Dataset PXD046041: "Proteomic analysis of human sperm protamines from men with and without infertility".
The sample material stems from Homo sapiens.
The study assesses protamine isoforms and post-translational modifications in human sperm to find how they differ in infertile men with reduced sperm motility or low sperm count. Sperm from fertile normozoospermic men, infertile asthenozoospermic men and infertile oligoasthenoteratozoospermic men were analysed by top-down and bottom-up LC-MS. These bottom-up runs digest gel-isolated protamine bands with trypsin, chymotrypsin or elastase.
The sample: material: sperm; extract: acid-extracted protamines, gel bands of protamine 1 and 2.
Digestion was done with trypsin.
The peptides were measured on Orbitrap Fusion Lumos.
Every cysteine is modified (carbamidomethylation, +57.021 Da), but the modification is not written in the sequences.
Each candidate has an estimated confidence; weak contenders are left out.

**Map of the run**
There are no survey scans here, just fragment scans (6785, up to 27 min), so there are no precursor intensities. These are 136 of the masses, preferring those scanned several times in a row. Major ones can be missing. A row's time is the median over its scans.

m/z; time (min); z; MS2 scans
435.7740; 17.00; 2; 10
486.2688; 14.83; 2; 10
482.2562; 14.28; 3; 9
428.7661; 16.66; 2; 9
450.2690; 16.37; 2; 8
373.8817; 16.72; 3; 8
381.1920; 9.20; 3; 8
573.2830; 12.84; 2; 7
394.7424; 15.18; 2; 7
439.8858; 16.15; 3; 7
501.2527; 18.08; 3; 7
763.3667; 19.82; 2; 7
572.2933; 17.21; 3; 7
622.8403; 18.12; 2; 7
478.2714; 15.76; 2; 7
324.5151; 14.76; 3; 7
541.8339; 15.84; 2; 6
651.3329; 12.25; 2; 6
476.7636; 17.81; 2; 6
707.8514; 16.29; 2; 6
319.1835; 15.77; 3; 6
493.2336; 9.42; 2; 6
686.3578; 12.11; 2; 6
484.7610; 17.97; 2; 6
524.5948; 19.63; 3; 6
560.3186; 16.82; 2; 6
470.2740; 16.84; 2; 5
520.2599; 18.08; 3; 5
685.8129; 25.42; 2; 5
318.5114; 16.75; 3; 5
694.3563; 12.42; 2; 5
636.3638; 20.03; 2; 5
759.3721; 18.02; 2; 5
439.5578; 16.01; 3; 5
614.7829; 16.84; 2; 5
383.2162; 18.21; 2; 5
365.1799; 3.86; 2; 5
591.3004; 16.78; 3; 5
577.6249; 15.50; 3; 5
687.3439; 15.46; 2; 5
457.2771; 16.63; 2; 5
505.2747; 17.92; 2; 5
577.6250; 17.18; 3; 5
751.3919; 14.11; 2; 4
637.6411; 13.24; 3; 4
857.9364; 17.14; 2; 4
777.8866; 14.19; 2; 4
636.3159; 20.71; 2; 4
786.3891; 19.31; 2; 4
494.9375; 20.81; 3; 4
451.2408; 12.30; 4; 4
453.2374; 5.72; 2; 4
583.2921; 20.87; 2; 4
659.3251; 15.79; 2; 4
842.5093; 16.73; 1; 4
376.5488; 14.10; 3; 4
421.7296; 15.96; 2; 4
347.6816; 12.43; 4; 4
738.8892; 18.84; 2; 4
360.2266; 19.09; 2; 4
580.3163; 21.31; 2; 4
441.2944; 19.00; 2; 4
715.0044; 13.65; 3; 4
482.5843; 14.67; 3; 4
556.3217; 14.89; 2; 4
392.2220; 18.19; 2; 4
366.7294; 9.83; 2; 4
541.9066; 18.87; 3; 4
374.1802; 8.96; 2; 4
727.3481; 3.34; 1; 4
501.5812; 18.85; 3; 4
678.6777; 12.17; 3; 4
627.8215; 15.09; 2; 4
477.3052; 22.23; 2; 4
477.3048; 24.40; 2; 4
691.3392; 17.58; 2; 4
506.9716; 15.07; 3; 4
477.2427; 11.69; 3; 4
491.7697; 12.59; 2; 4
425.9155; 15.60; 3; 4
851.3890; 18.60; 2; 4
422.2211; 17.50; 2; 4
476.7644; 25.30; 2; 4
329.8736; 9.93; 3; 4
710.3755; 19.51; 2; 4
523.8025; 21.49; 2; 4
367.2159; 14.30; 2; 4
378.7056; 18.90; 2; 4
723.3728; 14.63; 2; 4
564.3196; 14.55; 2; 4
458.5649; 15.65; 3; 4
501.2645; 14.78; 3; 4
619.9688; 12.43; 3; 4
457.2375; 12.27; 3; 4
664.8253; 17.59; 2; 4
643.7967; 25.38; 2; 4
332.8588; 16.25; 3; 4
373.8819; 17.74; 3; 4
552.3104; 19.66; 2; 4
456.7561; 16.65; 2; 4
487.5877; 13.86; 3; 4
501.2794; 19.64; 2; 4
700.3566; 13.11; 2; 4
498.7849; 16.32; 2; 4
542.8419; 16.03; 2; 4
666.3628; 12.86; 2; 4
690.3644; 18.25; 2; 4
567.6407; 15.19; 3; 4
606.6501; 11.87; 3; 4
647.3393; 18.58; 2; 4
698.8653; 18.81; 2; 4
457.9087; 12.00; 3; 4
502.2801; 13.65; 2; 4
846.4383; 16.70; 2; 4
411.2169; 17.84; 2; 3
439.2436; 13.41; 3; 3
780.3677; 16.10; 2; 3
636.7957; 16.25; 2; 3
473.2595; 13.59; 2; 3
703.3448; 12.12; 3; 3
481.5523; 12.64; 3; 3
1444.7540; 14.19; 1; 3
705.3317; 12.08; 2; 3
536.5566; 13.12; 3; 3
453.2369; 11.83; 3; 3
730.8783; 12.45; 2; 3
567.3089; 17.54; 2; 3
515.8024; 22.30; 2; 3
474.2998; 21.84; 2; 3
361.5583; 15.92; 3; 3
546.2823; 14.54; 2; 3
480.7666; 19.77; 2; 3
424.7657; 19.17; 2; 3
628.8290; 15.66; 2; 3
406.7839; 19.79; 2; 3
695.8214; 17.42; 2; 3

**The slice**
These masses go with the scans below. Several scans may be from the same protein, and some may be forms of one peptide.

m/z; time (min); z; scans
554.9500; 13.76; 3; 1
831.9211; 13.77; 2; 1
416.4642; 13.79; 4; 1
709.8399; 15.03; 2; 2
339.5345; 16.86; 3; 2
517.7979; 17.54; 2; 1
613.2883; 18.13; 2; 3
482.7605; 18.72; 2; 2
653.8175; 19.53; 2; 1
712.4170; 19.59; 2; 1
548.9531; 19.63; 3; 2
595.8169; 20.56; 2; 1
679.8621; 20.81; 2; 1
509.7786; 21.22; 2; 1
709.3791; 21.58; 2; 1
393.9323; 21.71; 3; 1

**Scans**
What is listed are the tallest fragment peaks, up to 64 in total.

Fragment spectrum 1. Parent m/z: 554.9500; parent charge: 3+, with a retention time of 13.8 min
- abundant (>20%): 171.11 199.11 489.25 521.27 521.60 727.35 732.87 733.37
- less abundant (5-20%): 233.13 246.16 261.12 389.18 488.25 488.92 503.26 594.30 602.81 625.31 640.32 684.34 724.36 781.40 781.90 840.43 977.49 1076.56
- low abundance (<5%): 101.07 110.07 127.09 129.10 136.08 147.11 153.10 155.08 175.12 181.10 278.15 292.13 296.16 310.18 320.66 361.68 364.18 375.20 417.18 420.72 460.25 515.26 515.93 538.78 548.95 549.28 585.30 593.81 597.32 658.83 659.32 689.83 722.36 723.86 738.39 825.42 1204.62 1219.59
Assignment: TPPYQVHISHQEAR
Estimated confidence: very strong, 99%
Source protein: Sperm-associated antigen 11A (SPAG11A, Q6PDA7)
Explained peaks: 175.12 -> y_1+ +R, 246.16 -> y_2+ +A, 375.20 -> y_3+ +E, 503.26 -> y_4+ +Q, 640.32 -> y_5+ +H, 320.66 -> y_5++, 727.35 -> y_6+ +S, 364.18 -> y_6++, 840.43 -> y_7+ +I, 420.72 -> y_7++, 977.49 -> y_8+ +H, 489.25 -> y_8++, 1076.56 -> y_9+ +V, 538.78 -> y_9++, 1204.62 -> y_10+ +Q, 602.81 -> y_10++, 684.34 -> y_11++ +Y, 732.87 -> y_12++ +P, 488.92 -> y_12+++, 781.40 -> y_13++ +P, 521.27 -> y_13+++, 199.11 -> b_2+ +TP, 296.16 -> b_3+ +P, 593.81 -> y_10-H2O++, 594.30 -> y_10-NH3++, 723.86 -> y_12-H2O++, 724.36 -> y_12-NH3++, 181.10 -> b_2-H2O+, 278.15 -> b_3-H2O+, 171.11 -> a_2+, 548.95 -> p-H2O+++, 549.28 -> p-NH3+++, 233.13 -> PY-CO internal, 261.12 -> PY internal, 292.13 -> YQ internal, 389.18 -> PYQ internal, 488.25 -> PYQV internal, 625.31 -> PYQVH internal, 722.36 -> PPYQVH internal, 738.39 -> PYQVHI internal, 101.07 -> Imm-Q, 110.07 -> Imm-H, 136.08 -> Imm-Y, 521.60 -> y_13+++ M+1, 733.37 -> y_12++ M+1, 781.90 -> y_13++ M+1

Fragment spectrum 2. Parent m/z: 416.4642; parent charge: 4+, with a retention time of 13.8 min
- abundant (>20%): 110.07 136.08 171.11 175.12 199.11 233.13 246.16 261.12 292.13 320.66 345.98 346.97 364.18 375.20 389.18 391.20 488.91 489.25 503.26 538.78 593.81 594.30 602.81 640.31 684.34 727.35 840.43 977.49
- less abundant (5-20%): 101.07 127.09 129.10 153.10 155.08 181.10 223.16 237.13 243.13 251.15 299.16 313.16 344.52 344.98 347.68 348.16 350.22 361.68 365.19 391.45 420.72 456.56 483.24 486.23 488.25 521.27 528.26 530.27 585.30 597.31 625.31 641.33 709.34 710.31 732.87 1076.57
The same neutral mass as scan 1, at another charge and at about the same time. Recurring here: scan 1's y_8++, y_9+, y_9++, y_10++, y_11++, y_12++, y_12+++ and y_13+++.
Assignment: TPPYQVHISHQEAR
Estimated confidence: very strong, 99%
Source protein: Sperm-associated antigen 11A (SPAG11A, Q6PDA7)
Explained peaks: 175.12 -> y_1+ +R, 246.16 -> y_2+ +A, 375.20 -> y_3+ +E, 503.26 -> y_4+ +Q, 640.31 -> y_5+ +H, 320.66 -> y_5++, 727.35 -> y_6+ +S, 364.18 -> y_6++, 840.43 -> y_7+ +I, 420.72 -> y_7++, 977.49 -> y_8+ +H, 489.25 -> y_8++, 1076.57 -> y_9+ +V, 538.78 -> y_9++, 602.81 -> y_10++ +Q, 684.34 -> y_11++ +Y, 456.56 -> y_11+++, 732.87 -> y_12++ +P, 488.91 -> y_12+++, 521.27 -> y_13+++ +P, 391.20 -> y_13++++, 199.11 -> b_2+ +TP, 486.23 -> y_4-NH3+, 243.13 -> y_4-H2O++, 710.31 -> y_6-NH3+, 530.27 -> y_9-NH3++, 593.81 -> y_10-H2O++, 594.30 -> y_10-NH3++, 181.10 -> b_2-H2O+, 171.11 -> a_2+, 223.16 -> HI-CO internal, 233.13 -> PY-CO internal, 237.13 -> VH internal, 251.15 -> HI internal, 261.12 -> PY internal, 292.13 -> YQ internal, 350.22 -> VHI internal, 365.19 -> QVH internal, 389.18 -> PYQ internal, 488.25 -> PYQV internal, 528.26 -> YQVH internal, 585.30 -> PPYQV internal, 625.31 -> PYQVH internal, 101.07 -> Imm-Q, 110.07 -> Imm-H, 136.08 -> Imm-Y, 391.45 -> y_13++++ M+1

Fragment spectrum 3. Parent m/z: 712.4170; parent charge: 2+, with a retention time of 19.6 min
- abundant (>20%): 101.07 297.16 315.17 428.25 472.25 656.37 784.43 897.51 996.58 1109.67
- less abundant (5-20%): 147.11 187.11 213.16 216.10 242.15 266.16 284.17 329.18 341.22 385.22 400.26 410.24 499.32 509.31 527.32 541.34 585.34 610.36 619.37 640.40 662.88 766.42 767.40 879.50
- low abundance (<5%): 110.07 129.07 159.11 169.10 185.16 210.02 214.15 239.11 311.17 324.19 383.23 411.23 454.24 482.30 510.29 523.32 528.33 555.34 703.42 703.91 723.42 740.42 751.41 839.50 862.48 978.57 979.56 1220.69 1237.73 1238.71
Assignment: VSQLVLQAISTHK
Estimated confidence: very strong, 99%
Source protein: Testis-specific H1 histone (H1-7, Q75WM6)
Explained peaks: 147.11 -> y_1+ +K, 284.17 -> y_2+ +H, 385.22 -> y_3+ +T, 472.25 -> y_4+ +S, 585.34 -> y_5+ +I, 656.37 -> y_6+ +A, 784.43 -> y_7+ +Q, 897.51 -> y_8+ +L, 996.58 -> y_9+ +V, 1109.67 -> y_10+ +L, 555.34 -> y_10++, 1237.73 -> y_11+ +Q, 619.37 -> y_11++, 662.88 -> y_12++ +S, 187.11 -> b_2+ +VS, 315.17 -> b_3+ +Q, 428.25 -> b_4+ +L, 527.32 -> b_5+ +V, 640.40 -> b_6+ +L, 839.50 -> b_8+ +QA, 266.16 -> y_2-H2O+, 454.24 -> y_4-H2O+, 766.42 -> y_7-H2O+, 767.40 -> y_7-NH3+, 879.50 -> y_8-H2O+, 978.57 -> y_9-H2O+, 979.56 -> y_9-NH3+, 1220.69 -> y_11-NH3+, 610.36 -> y_11-H2O++, 169.10 -> b_2-H2O+, 297.16 -> b_3-H2O+, 410.24 -> b_4-H2O+, 411.23 -> b_4-NH3+, 509.31 -> b_5-H2O+, 510.29 -> b_5-NH3+, 159.11 -> a_2+, 400.26 -> a_4+, 499.32 -> a_5+, 703.42 -> p-H2O++, 703.91 -> p-NH3++, 185.16 -> LV-CO internal, 213.16 -> LV internal, 214.15 -> QL-CO internal, 216.10 -> SQ internal, 239.11 -> TH internal, 242.15 -> QL internal, 311.17 -> SQL-H2O internal, 329.18 -> SQL internal, 341.22 -> QLV internal, 101.07 -> Imm-Q, 110.07 -> Imm-H

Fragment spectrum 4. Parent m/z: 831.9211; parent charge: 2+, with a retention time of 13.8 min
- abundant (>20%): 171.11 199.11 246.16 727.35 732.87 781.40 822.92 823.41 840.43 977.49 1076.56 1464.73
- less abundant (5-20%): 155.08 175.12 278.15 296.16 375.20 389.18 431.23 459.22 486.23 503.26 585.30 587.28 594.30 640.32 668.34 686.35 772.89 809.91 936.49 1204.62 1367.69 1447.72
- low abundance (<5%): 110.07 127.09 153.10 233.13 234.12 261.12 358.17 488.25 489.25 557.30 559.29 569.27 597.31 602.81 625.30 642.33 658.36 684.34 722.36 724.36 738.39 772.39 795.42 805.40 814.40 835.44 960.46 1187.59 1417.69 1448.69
The same neutral mass as scan 2, at another charge and at about the same time. Recurring here: that scan's y_6+, y_7+, y_8+, y_8++, y_9+, y_10++, y_11++ and y_12++.
Assignment: TPPYQVHISHQEAR
Estimated confidence: very strong, 99%
Source protein: Sperm-associated antigen 11A (SPAG11A, Q6PDA7)
Explained peaks: 175.12 -> y_1+ +R, 246.16 -> y_2+ +A, 375.20 -> y_3+ +E, 503.26 -> y_4+ +Q, 640.32 -> y_5+ +H, 727.35 -> y_6+ +S, 840.43 -> y_7+ +I, 977.49 -> y_8+ +H, 489.25 -> y_8++, 1076.56 -> y_9+ +V, 1204.62 -> y_10+ +Q, 602.81 -> y_10++, 1367.69 -> y_11+ +Y, 684.34 -> y_11++, 1464.73 -> y_12+ +P, 732.87 -> y_12++, 781.40 -> y_13++ +P, 199.11 -> b_2+ +TP, 296.16 -> b_3+ +P, 459.22 -> b_4+ +Y, 587.28 -> b_5+ +Q, 686.35 -> b_6+ +V, 823.41 -> b_7+ +H, 936.49 -> b_8+ +I, 1417.69 -> b_12+, 358.17 -> y_3-NH3+, 486.23 -> y_4-NH3+, 960.46 -> y_8-NH3+, 1187.59 -> y_10-NH3+, 594.30 -> y_10-NH3++, 1447.72 -> y_12-NH3+, 724.36 -> y_12-NH3++, 772.39 -> y_13-H2O++, 772.89 -> y_13-NH3++, 278.15 -> b_3-H2O+, 569.27 -> b_5-H2O+, 668.34 -> b_6-H2O+, 805.40 -> b_7-H2O+, 171.11 -> a_2+, 431.23 -> a_4+, 559.29 -> a_5+, 658.36 -> a_6+, 822.92 -> p-H2O++, 233.13 -> PY-CO internal, 261.12 -> PY internal, 389.18 -> PYQ internal, 488.25 -> PYQV internal, 585.30 -> PPYQV internal, 625.30 -> PYQVH internal, 722.36 -> PPYQVH internal, 738.39 -> PYQVHI internal, 110.07 -> Imm-H

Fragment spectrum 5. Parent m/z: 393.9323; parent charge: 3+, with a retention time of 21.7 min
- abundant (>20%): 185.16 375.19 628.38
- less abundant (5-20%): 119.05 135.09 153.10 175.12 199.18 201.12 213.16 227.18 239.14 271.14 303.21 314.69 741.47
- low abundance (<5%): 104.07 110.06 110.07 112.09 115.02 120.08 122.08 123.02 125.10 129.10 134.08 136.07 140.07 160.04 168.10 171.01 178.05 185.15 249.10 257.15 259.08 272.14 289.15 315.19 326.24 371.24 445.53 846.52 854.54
Assignment: IVLILPLDKR
Estimated confidence: very strong, 99%
Source protein: Uncharacterized protein C20orf144 (C20orf144, Q9BQM9)
Explained peaks: 175.12 -> y_1+ +R, 303.21 -> y_2+ +K, 628.38 -> y_5+ +PLD, 314.69 -> y_5++, 741.47 -> y_6+ +L, 371.24 -> y_6++, 854.54 -> y_7+ +I, 213.16 -> b_2+ +IV, 326.24 -> b_3+ +L, 185.16 -> a_2+, 112.09 -> Imm-R-NH3

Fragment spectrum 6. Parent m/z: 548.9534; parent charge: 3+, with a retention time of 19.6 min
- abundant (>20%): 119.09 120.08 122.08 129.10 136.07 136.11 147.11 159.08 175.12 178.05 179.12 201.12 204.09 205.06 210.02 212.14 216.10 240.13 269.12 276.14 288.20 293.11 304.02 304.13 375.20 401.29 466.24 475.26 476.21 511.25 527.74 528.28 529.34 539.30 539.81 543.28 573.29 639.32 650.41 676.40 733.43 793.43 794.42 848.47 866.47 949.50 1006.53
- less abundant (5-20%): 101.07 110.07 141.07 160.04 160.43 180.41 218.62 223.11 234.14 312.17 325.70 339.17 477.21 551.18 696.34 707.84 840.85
Assignment: ERAPGQGTN(deam)GFQLLR
Estimated confidence: very strong, 99%
Source protein: Sperm-associated antigen 11A (SPAG11A, Q6PDA7) (or a close relative)
Explained peaks: 175.12 -> y_1+ +R, 288.20 -> y_2+ +L, 401.29 -> y_3+ +L, 529.34 -> y_4+ +Q, 676.40 -> y_5+ +F, 733.43 -> y_6+ +G, 848.47 -> y_7+ +N(deam), 949.50 -> y_8+ +T, 475.26 -> y_8++, 1006.53 -> y_9+ +G, 511.25 -> b_5+, 639.32 -> b_6+ +Q, 696.34 -> b_7+ +G, 466.24 -> y_8-H2O++, 269.12 -> b_2-NH3+, 339.17 -> b_3-H2O+, 218.62 -> b_4-H2O++, 476.21 -> b_10-H2O++, 543.28 -> p-NH3+++, 101.07 -> Imm-Q, 120.08 -> Imm-F

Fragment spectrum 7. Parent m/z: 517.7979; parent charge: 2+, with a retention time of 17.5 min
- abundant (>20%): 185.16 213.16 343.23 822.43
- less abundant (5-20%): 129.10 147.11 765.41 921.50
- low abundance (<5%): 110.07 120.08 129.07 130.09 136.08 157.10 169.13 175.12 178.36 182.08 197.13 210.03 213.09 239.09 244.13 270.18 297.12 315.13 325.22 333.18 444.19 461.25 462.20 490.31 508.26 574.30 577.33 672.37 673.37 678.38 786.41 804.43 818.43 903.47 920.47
Assignment: IVGSTSFPVK
Estimated confidence: very strong, 99%
Source protein: Zona pellucida-binding protein 1 (ZPBP, Q9BS86)
Explained peaks: 147.11 -> y_1+ +K, 343.23 -> y_3+ +PV, 490.31 -> y_4+ +F, 577.33 -> y_5+ +S, 678.38 -> y_6+ +T, 765.41 -> y_7+ +S, 822.43 -> y_8+ +G, 921.50 -> y_9+ +V, 461.25 -> y_9++, 213.16 -> b_2+ +IV, 270.18 -> b_3+ +G, 129.10 -> y_1-H2O+, 130.09 -> y_1-NH3+, 325.22 -> y_3-H2O+, 804.43 -> y_8-H2O+, 185.16 -> a_2+, 157.10 -> VG internal, 169.13 -> PV-CO internal, 197.13 -> PV internal, 244.13 -> VGS internal, 120.08 -> Imm-F

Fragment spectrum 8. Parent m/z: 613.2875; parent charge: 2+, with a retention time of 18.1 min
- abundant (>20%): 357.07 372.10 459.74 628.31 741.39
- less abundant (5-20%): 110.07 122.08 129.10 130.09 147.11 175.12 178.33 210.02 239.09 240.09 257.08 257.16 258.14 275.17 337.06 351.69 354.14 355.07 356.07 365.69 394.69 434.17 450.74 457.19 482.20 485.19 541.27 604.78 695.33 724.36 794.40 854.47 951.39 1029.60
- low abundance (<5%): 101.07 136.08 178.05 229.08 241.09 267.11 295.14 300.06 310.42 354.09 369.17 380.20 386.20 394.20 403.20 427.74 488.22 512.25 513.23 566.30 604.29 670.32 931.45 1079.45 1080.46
Assignment: PEEEIDHTGAK
Estimated confidence: very weak, 35%
Source protein: Heat shock 70 kDa protein 4L (HSPA4L, O95757), if the peptide is right
Explained peaks: 147.11 -> y_1+ +K, 275.17 -> y_3+ +GA, 628.31 -> y_6+ +DHT, 741.39 -> y_7+ +I, 485.19 -> b_4+, 951.39 -> b_8+, 1079.45 -> b_10+ +GA, 129.10 -> y_1-H2O+, 130.09 -> y_1-NH3+, 257.16 -> y_3-H2O+, 258.14 -> y_3-NH3+, 724.36 -> y_7-NH3+, 457.19 -> a_4+, 604.29 -> p-H2O++, 604.78 -> p-NH3++, 354.14 -> DHT internal, 110.07 -> Imm-H, 1080.46 -> b_10+ M+1

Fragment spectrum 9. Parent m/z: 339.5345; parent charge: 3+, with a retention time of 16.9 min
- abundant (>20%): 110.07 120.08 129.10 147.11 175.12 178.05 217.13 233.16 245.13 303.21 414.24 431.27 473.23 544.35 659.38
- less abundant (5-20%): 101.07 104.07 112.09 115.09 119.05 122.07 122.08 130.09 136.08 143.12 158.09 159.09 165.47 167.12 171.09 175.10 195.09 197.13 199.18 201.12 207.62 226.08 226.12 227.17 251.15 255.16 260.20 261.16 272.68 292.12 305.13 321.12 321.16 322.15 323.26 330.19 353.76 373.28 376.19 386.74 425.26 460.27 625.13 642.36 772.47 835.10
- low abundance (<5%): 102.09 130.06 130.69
Assignment: PFLDIQKR
Estimated confidence: very strong, 99%
Source protein: NADH dehydrogenase [ubiquinone] iron-sulfur protein 5 (NDUFS5, O43920)
Explained peaks: 175.12 -> y_1+ +R, 303.21 -> y_2+ +K, 431.27 -> y_3+ +Q, 544.35 -> y_4+ +I, 272.68 -> y_4++, 659.38 -> y_5+ +D, 330.19 -> y_5++, 772.47 -> y_6+ +L, 386.74 -> y_6++, 460.27 -> y_7++ +F, 245.13 -> b_2+ +PF, 473.23 -> b_4+ +LD, 158.09 -> y_1-NH3+, 414.24 -> y_3-NH3+, 207.62 -> y_3-NH3++, 642.36 -> y_5-NH3+, 217.13 -> a_2+, 233.16 -> FL-CO internal, 261.16 -> FL internal, 376.19 -> FLD internal, 101.07 -> Imm-Q, 112.09 -> Imm-R-NH3, 120.08 -> Imm-F

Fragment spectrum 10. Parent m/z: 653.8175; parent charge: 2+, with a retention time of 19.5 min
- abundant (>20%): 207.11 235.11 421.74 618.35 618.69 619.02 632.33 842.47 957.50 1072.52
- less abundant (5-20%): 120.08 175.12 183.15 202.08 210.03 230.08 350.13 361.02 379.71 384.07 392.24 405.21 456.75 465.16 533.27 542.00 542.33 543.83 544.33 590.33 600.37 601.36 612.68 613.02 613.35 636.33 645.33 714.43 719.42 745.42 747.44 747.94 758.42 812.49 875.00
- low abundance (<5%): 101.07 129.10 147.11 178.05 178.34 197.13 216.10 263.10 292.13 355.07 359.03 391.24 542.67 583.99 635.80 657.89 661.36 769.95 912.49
Assignment: SFDDPIVQTER
Estimated confidence: very strong, 99%
Source protein: Heat shock 70 kDa protein 4L (HSPA4L, O95757)
Explained peaks: 175.12 -> y_1+ +R, 405.21 -> y_3+ +TE, 533.27 -> y_4+ +Q, 632.33 -> y_5+ +V, 745.42 -> y_6+ +I, 842.47 -> y_7+ +P, 421.74 -> y_7++, 957.50 -> y_8+ +D, 1072.52 -> y_9+ +D, 235.11 -> b_2+ +SF, 350.13 -> b_3+ +D, 465.16 -> b_4+ +D, 207.11 -> a_2+, 263.10 -> FD internal, 101.07 -> Imm-Q, 120.08 -> Imm-F

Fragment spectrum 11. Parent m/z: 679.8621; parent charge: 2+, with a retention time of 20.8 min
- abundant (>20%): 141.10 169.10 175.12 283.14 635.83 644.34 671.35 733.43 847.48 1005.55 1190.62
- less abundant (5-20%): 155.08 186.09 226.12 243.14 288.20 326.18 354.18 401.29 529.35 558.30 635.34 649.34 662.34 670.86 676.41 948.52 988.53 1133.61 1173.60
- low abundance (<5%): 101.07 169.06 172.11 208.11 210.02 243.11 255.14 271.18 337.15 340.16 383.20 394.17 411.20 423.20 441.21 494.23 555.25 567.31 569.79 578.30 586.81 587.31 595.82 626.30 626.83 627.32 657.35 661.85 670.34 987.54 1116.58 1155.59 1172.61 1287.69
Against scan 6, the neutral mass is about 286.13 Da lighter. Recurring here: scan 6's y_1+, y_2+, y_3+, y_4+, y_5+ and y_6+.
Assignment: APGQGTNGFQLLR
Estimated confidence: very strong, 99%
Source protein: Sperm-associated antigen 11A (SPAG11A, Q6PDA7) (or a close relative)
Explained peaks: 175.12 -> y_1+ +R, 288.20 -> y_2+ +L, 401.29 -> y_3+ +L, 529.35 -> y_4+ +Q, 676.41 -> y_5+ +F, 733.43 -> y_6+ +G, 847.48 -> y_7+ +N, 948.52 -> y_8+ +T, 1005.55 -> y_9+ +G, 1133.61 -> y_10+ +Q, 567.31 -> y_10++, 1190.62 -> y_11+ +G, 595.82 -> y_11++, 644.34 -> y_12++ +P, 169.10 -> b_2+ +AP, 226.12 -> b_3+ +G, 354.18 -> b_4+ +Q, 411.20 -> b_5+ +G, 271.18 -> y_2-NH3+, 987.54 -> y_9-H2O+, 988.53 -> y_9-NH3+, 1116.58 -> y_10-NH3+, 558.30 -> y_10-H2O++, 1172.61 -> y_11-H2O+, 1173.60 -> y_11-NH3+, 586.81 -> y_11-H2O++, 587.31 -> y_11-NH3++, 635.34 -> y_12-H2O++, 635.83 -> y_12-NH3++, 208.11 -> b_3-H2O+, 337.15 -> b_4-NH3+, 394.17 -> b_5-NH3+, 494.23 -> b_6-H2O+, 141.10 -> a_2+, 326.18 -> a_4+, 383.20 -> a_5+, 670.86 -> p-H2O++, 671.35 -> p-NH3++, 155.08 -> PG internal, 186.09 -> GQ internal, 243.11 -> GQG internal, 283.14 -> PGQ internal, 340.16 -> PGQG internal, 441.21 -> PGQGT internal, 555.25 -> PGQGTN internal, 101.07 -> Imm-Q

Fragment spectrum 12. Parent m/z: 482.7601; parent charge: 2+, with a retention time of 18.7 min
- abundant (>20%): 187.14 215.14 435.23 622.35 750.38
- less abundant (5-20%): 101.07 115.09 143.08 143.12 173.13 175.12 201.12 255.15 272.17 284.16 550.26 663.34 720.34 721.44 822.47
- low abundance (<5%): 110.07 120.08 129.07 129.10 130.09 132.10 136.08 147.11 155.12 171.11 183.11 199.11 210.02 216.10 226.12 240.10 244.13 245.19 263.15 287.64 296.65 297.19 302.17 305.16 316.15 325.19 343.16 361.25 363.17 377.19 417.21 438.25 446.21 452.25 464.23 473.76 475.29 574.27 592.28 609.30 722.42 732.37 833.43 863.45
Assignment: TLSIDYPR
Estimated confidence: very strong, 99%
Source protein: Probable inactive ribonuclease-like protein 13 (RNASE13, Q5GAN3)
Explained peaks: 175.12 -> y_1+ +R, 272.17 -> y_2+ +P, 435.23 -> y_3+ +Y, 550.26 -> y_4+ +D, 663.34 -> y_5+ +I, 750.38 -> y_6+ +S, 215.14 -> b_2+ +TL, 302.17 -> b_3+ +S, 255.15 -> y_2-NH3+, 732.37 -> y_6-H2O+, 284.16 -> b_3-H2O+, 187.14 -> a_2+, 173.13 -> LS-CO internal, 183.11 -> LS-H2O internal, 201.12 -> LS internal, 316.15 -> SID internal, 136.08 -> Imm-Y

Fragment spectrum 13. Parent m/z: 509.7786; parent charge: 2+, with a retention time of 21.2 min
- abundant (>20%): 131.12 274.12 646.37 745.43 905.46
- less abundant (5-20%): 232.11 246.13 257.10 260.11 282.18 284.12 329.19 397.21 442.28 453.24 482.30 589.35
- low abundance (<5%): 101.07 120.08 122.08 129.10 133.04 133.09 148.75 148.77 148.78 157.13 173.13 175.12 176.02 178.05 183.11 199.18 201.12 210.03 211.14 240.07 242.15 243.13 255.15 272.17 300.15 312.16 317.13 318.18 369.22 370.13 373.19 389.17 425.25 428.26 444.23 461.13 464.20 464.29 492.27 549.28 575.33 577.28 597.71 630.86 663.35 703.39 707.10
Assignment: ICVGFLGPR
Estimated confidence: very strong, 99%
Source protein: Sperm-associated antigen 11A (SPAG11A, Q6PDA7)
Explained peaks: 175.12 -> y_1+ +R, 272.17 -> y_2+ +P, 329.19 -> y_3+ +G, 442.28 -> y_4+ +L, 589.35 -> y_5+ +F, 646.37 -> y_6+ +G, 745.43 -> y_7+ +V, 905.46 -> y_8+ +C, 453.24 -> y_8++, 274.12 -> b_2+ +IC, 373.19 -> b_3+ +V, 577.28 -> b_5+ +GF, 255.15 -> y_2-NH3+, 312.16 -> y_3-NH3+, 425.25 -> y_4-NH3+, 246.13 -> a_2+, 549.28 -> a_5+, 232.11 -> CV-CO internal, 260.11 -> CV internal, 317.13 -> CVG internal, 318.18 -> GFL internal, 464.20 -> CVGF internal, 120.08 -> Imm-F, 133.04 -> Imm-C(cam)

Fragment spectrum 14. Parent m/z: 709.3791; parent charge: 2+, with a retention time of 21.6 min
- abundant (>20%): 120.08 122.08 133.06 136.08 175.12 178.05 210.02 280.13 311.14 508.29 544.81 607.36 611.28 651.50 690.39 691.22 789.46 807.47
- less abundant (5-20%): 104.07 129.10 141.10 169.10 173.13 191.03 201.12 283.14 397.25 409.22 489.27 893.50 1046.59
Assignment: VTHAVVTVPAYFN
Estimated confidence: very strong, 99%
Source protein: Endoplasmic reticulum chaperone BiP (HSPA5, P11021)
Explained peaks: 133.06 -> y_1+ +N, 280.13 -> y_2+ +F, 611.28 -> y_5+ +PAY, 201.12 -> b_2+ +VT, 409.22 -> b_4+ +HA, 508.29 -> b_5+ +V, 607.36 -> b_6+ +V, 807.47 -> b_8+ +TV, 690.39 -> b_7-H2O+, 789.46 -> b_8-H2O+, 173.13 -> a_2+, 141.10 -> PA-CO internal, 169.10 -> PA internal, 283.14 -> YF-CO internal, 311.14 -> YF internal, 120.08 -> Imm-F, 136.08 -> Imm-Y

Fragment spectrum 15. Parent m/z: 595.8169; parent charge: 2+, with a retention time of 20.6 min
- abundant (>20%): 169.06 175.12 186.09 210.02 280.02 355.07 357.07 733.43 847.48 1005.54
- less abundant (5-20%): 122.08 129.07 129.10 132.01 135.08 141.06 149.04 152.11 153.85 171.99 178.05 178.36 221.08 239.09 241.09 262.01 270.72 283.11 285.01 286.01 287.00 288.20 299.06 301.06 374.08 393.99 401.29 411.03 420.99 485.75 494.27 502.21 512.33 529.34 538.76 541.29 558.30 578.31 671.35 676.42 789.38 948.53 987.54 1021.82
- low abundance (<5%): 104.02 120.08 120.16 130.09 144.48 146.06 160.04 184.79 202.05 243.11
Relative to scan 11, the neutral mass is about 168.09 Da lighter. The peaks in common include scan 11's y_2+, y_3+, y_4+, y_5+, y_6+, y_7+, y_8+ and y_9+. Shifted by that mass: that scan's b_4+ to 186.09 (b_2+ here), b_5+ to 243.11 (b_3+ here).
Assignment: GQGTNGFQLLR
Estimated confidence: very strong, 99%
Source protein: Sperm-associated antigen 11A (SPAG11A, Q6PDA7) (or a close relative)
Explained peaks: 175.12 -> y_1+ +R, 288.20 -> y_2+ +L, 401.29 -> y_3+ +L, 529.34 -> y_4+ +Q, 676.42 -> y_5+ +F, 733.43 -> y_6+ +G, 847.48 -> y_7+ +N, 948.53 -> y_8+ +T, 1005.54 -> y_9+ +G, 186.09 -> b_2+ +GQ, 243.11 -> b_3+ +G, 512.33 -> y_4-NH3+, 987.54 -> y_9-H2O+, 494.27 -> y_9-H2O++, 558.30 -> y_10-H2O++, 169.06 -> b_2-NH3+, 120.08 -> Imm-F

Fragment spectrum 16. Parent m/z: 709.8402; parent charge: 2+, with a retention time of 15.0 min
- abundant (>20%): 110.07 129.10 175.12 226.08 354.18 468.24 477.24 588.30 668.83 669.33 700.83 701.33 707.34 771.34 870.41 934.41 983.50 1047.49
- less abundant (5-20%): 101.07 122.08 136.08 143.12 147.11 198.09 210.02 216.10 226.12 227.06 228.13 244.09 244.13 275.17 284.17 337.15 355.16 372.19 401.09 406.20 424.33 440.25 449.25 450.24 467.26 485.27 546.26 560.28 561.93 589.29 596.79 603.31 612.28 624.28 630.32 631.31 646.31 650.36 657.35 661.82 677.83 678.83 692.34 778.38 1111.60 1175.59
Assignment: QDKIYFM(ox)AGSSR
Estimated confidence: very strong, 99%
Source protein: Endoplasmin (HSP90B1, P14625)
Explained peaks: 175.12 -> y_1+ +R, 406.20 -> y_4+ +GSS, 477.24 -> y_5+ +A, 624.28 -> y_6+ +M(ox), 771.34 -> y_7+ +F, 934.41 -> y_8+ +Y, 1047.49 -> y_9+ +I, 1175.59 -> y_10+ +K, 588.30 -> y_10++, 244.09 -> b_2+ +QD, 372.19 -> b_3+ +K, 485.27 -> b_4+ +I, 560.28 -> y_6-CH4SO+, 707.34 -> y_7-CH4SO+, 870.41 -> y_8-CH4SO+, 983.50 -> y_9-CH4SO+, 226.08 -> b_2-H2O+, 227.06 -> b_2-NH3+, 354.18 -> b_3-H2O+, 355.16 -> b_3-NH3+, 467.26 -> b_4-H2O+, 468.24 -> b_4-NH3+, 630.32 -> b_5-H2O+, 631.31 -> b_5-NH3+, 778.38 -> b_6-NH3+, 101.07 -> a_1+, 216.10 -> a_2+, 700.83 -> p-H2O++, 701.33 -> p-NH3++, 244.13 -> DK internal, 136.08 -> Imm-Y

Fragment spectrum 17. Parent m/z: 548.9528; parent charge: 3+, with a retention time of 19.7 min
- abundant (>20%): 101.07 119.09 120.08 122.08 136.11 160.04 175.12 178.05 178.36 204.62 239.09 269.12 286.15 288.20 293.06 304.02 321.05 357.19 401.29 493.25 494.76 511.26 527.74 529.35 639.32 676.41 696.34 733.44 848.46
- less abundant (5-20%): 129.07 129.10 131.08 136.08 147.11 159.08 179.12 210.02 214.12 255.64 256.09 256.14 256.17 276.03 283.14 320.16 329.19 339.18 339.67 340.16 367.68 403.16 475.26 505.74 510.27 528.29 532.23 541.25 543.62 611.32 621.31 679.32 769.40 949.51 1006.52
Same precursor as scan 6 and at about the same time. The peaks in common include scan 6's y_3+, y_4+, y_5+, y_6+, y_7+, y_8+, y_8++ and y_9+.
Assignment: ERAPGQGTN(deam)GFQLLR
Estimated confidence: very strong, 99%
Source protein: Sperm-associated antigen 11A (SPAG11A, Q6PDA7) (or a close relative)
Explained peaks: 175.12 -> y_1+ +R, 288.20 -> y_2+ +L, 401.29 -> y_3+ +L, 529.35 -> y_4+ +Q, 676.41 -> y_5+ +F, 733.44 -> y_6+ +G, 848.46 -> y_7+ +N(deam), 949.51 -> y_8+ +T, 475.26 -> y_8++, 1006.52 -> y_9+ +G, 286.15 -> b_2+ +ER, 357.19 -> b_3+ +A, 511.26 -> b_5+ +PG, 256.14 -> b_5++, 639.32 -> b_6+ +Q, 320.16 -> b_6++, 696.34 -> b_7+ +G, 679.32 -> b_13++, 494.76 -> y_9-H2O++, 269.12 -> b_2-NH3+, 339.18 -> b_3-H2O+, 340.16 -> b_3-NH3+, 493.25 -> b_5-H2O+, 621.31 -> b_6-H2O+, 339.67 -> b_7-H2O++, 329.19 -> a_3+, 611.32 -> a_6+, 131.08 -> GT-CO internal, 159.08 -> GT internal, 283.14 -> PGQ internal, 101.07 -> Imm-Q, 120.08 -> Imm-F

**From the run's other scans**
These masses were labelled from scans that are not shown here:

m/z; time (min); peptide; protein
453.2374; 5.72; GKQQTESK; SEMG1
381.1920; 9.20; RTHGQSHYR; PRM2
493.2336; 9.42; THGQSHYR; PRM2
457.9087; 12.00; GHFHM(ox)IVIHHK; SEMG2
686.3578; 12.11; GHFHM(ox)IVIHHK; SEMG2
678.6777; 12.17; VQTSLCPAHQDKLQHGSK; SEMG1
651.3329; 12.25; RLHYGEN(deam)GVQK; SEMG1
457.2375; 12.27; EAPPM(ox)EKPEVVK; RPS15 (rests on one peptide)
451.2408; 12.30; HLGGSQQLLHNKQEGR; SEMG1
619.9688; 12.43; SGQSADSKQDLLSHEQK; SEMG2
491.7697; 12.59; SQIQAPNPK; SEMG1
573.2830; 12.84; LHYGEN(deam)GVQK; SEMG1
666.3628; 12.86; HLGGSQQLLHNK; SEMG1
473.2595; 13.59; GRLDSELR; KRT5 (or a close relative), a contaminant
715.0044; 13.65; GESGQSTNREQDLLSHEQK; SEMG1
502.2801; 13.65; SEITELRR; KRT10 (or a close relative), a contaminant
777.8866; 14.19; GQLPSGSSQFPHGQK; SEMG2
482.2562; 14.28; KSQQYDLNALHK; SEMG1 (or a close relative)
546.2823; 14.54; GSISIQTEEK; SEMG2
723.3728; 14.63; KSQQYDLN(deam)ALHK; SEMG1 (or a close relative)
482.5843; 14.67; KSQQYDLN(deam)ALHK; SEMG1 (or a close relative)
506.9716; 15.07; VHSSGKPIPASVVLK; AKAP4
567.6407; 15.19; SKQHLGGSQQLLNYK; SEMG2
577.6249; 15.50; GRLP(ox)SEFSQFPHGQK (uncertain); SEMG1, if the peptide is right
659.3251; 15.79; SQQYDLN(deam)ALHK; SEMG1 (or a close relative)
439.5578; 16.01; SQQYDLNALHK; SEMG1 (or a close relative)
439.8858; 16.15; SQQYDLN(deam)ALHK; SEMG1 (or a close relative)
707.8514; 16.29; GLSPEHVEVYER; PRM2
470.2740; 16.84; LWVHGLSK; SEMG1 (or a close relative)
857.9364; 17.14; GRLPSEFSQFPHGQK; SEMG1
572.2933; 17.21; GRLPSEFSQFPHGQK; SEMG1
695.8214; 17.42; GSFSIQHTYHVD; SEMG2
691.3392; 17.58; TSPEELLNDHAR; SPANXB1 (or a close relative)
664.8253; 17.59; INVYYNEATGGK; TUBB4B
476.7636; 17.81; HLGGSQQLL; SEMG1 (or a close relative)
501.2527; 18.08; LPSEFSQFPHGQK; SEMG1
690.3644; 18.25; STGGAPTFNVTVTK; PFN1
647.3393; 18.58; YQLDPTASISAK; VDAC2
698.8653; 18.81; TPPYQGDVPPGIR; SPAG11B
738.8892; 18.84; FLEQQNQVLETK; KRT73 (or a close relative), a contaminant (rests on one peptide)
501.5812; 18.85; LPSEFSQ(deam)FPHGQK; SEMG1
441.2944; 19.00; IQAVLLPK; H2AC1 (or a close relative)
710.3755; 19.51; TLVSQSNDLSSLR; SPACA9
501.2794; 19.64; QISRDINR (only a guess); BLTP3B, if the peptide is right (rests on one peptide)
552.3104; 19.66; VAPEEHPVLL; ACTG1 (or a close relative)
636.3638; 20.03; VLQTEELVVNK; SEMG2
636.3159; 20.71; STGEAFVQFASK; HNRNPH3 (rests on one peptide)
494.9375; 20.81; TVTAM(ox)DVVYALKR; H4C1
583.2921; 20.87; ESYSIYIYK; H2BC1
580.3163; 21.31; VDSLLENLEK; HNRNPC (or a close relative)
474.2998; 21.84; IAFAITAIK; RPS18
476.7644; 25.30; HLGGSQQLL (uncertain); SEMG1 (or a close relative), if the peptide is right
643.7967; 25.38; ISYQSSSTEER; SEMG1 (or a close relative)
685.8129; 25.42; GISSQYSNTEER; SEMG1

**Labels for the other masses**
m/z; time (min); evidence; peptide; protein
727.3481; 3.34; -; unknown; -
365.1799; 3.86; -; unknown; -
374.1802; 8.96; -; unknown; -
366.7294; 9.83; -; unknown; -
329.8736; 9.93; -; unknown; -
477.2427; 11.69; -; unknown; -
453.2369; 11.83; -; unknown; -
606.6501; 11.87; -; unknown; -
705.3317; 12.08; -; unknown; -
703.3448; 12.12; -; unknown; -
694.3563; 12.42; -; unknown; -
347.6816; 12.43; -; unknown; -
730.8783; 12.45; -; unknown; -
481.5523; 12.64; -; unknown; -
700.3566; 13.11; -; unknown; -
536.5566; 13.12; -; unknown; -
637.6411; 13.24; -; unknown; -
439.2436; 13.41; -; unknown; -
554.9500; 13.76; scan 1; TPPYQVHISHQEAR; SPAG11A
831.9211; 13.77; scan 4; TPPYQVHISHQEAR; SPAG11A
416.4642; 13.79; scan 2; TPPYQVHISHQEAR; SPAG11A
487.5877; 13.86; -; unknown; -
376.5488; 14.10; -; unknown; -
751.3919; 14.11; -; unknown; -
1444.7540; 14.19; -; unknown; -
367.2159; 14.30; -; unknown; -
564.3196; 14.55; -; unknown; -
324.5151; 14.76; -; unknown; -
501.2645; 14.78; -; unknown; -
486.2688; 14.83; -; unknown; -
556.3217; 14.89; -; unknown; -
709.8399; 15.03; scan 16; QDKIYFM(ox)AGSSR; HSP90B1
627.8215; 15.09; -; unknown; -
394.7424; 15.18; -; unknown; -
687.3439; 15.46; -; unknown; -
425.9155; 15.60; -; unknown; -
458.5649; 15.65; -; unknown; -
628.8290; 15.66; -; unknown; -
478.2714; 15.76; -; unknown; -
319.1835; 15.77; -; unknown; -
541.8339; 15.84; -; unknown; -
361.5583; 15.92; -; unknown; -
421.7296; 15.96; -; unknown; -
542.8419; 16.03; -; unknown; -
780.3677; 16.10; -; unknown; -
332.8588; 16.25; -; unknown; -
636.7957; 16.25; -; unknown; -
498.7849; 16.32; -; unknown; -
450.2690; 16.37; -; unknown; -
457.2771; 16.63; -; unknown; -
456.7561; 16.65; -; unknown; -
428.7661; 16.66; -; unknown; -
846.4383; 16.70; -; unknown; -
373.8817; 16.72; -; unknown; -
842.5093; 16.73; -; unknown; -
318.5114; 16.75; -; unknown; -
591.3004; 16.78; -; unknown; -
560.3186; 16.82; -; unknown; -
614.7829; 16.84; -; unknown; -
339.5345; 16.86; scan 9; PFLDIQKR; NDUFS5
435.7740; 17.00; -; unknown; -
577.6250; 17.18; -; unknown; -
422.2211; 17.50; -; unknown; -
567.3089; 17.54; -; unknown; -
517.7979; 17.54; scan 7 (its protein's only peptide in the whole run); IVGSTSFPVK; ZPBP (rests on one peptide)
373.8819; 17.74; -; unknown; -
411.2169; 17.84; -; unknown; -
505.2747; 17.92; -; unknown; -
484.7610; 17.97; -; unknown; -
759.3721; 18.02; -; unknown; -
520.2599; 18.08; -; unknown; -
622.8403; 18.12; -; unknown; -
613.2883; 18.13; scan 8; PEEEIDHTGAK (only a guess); HSPA4L, if the peptide is right
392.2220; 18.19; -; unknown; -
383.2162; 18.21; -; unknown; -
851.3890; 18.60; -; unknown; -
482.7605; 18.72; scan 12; TLSIDYPR; RNASE13
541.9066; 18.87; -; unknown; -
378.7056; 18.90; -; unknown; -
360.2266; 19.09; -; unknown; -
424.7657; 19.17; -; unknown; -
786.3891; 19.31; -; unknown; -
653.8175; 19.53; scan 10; SFDDPIVQTER; HSPA4L
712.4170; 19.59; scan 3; VSQLVLQAISTHK; H1-7
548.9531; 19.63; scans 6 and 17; ERAPGQGTN(deam)GFQLLR; SPAG11A (or a close relative)
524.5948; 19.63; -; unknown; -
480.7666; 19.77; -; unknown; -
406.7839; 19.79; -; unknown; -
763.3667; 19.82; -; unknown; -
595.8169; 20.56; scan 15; GQGTNGFQLLR; SPAG11A (or a close relative)
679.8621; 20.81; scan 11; APGQGTNGFQLLR; SPAG11A (or a close relative)
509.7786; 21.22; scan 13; ICVGFLGPR; SPAG11A
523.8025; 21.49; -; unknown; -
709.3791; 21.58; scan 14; VTHAVVTVPAYFN; HSPA5
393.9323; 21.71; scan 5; IVLILPLDKR; C20orf144
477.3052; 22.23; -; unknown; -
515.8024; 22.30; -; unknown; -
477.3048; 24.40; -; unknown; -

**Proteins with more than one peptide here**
- Scans 1, 2, 4, 6, 11, 13, 15 and 17: 5 peptides of Sperm-associated antigen 11A (SPAG11A, Q6PDA7). These scans cover residues 41-55, 67-80 and 86-94 of its 123 residues. 3 of the peptides could also come from a close relative.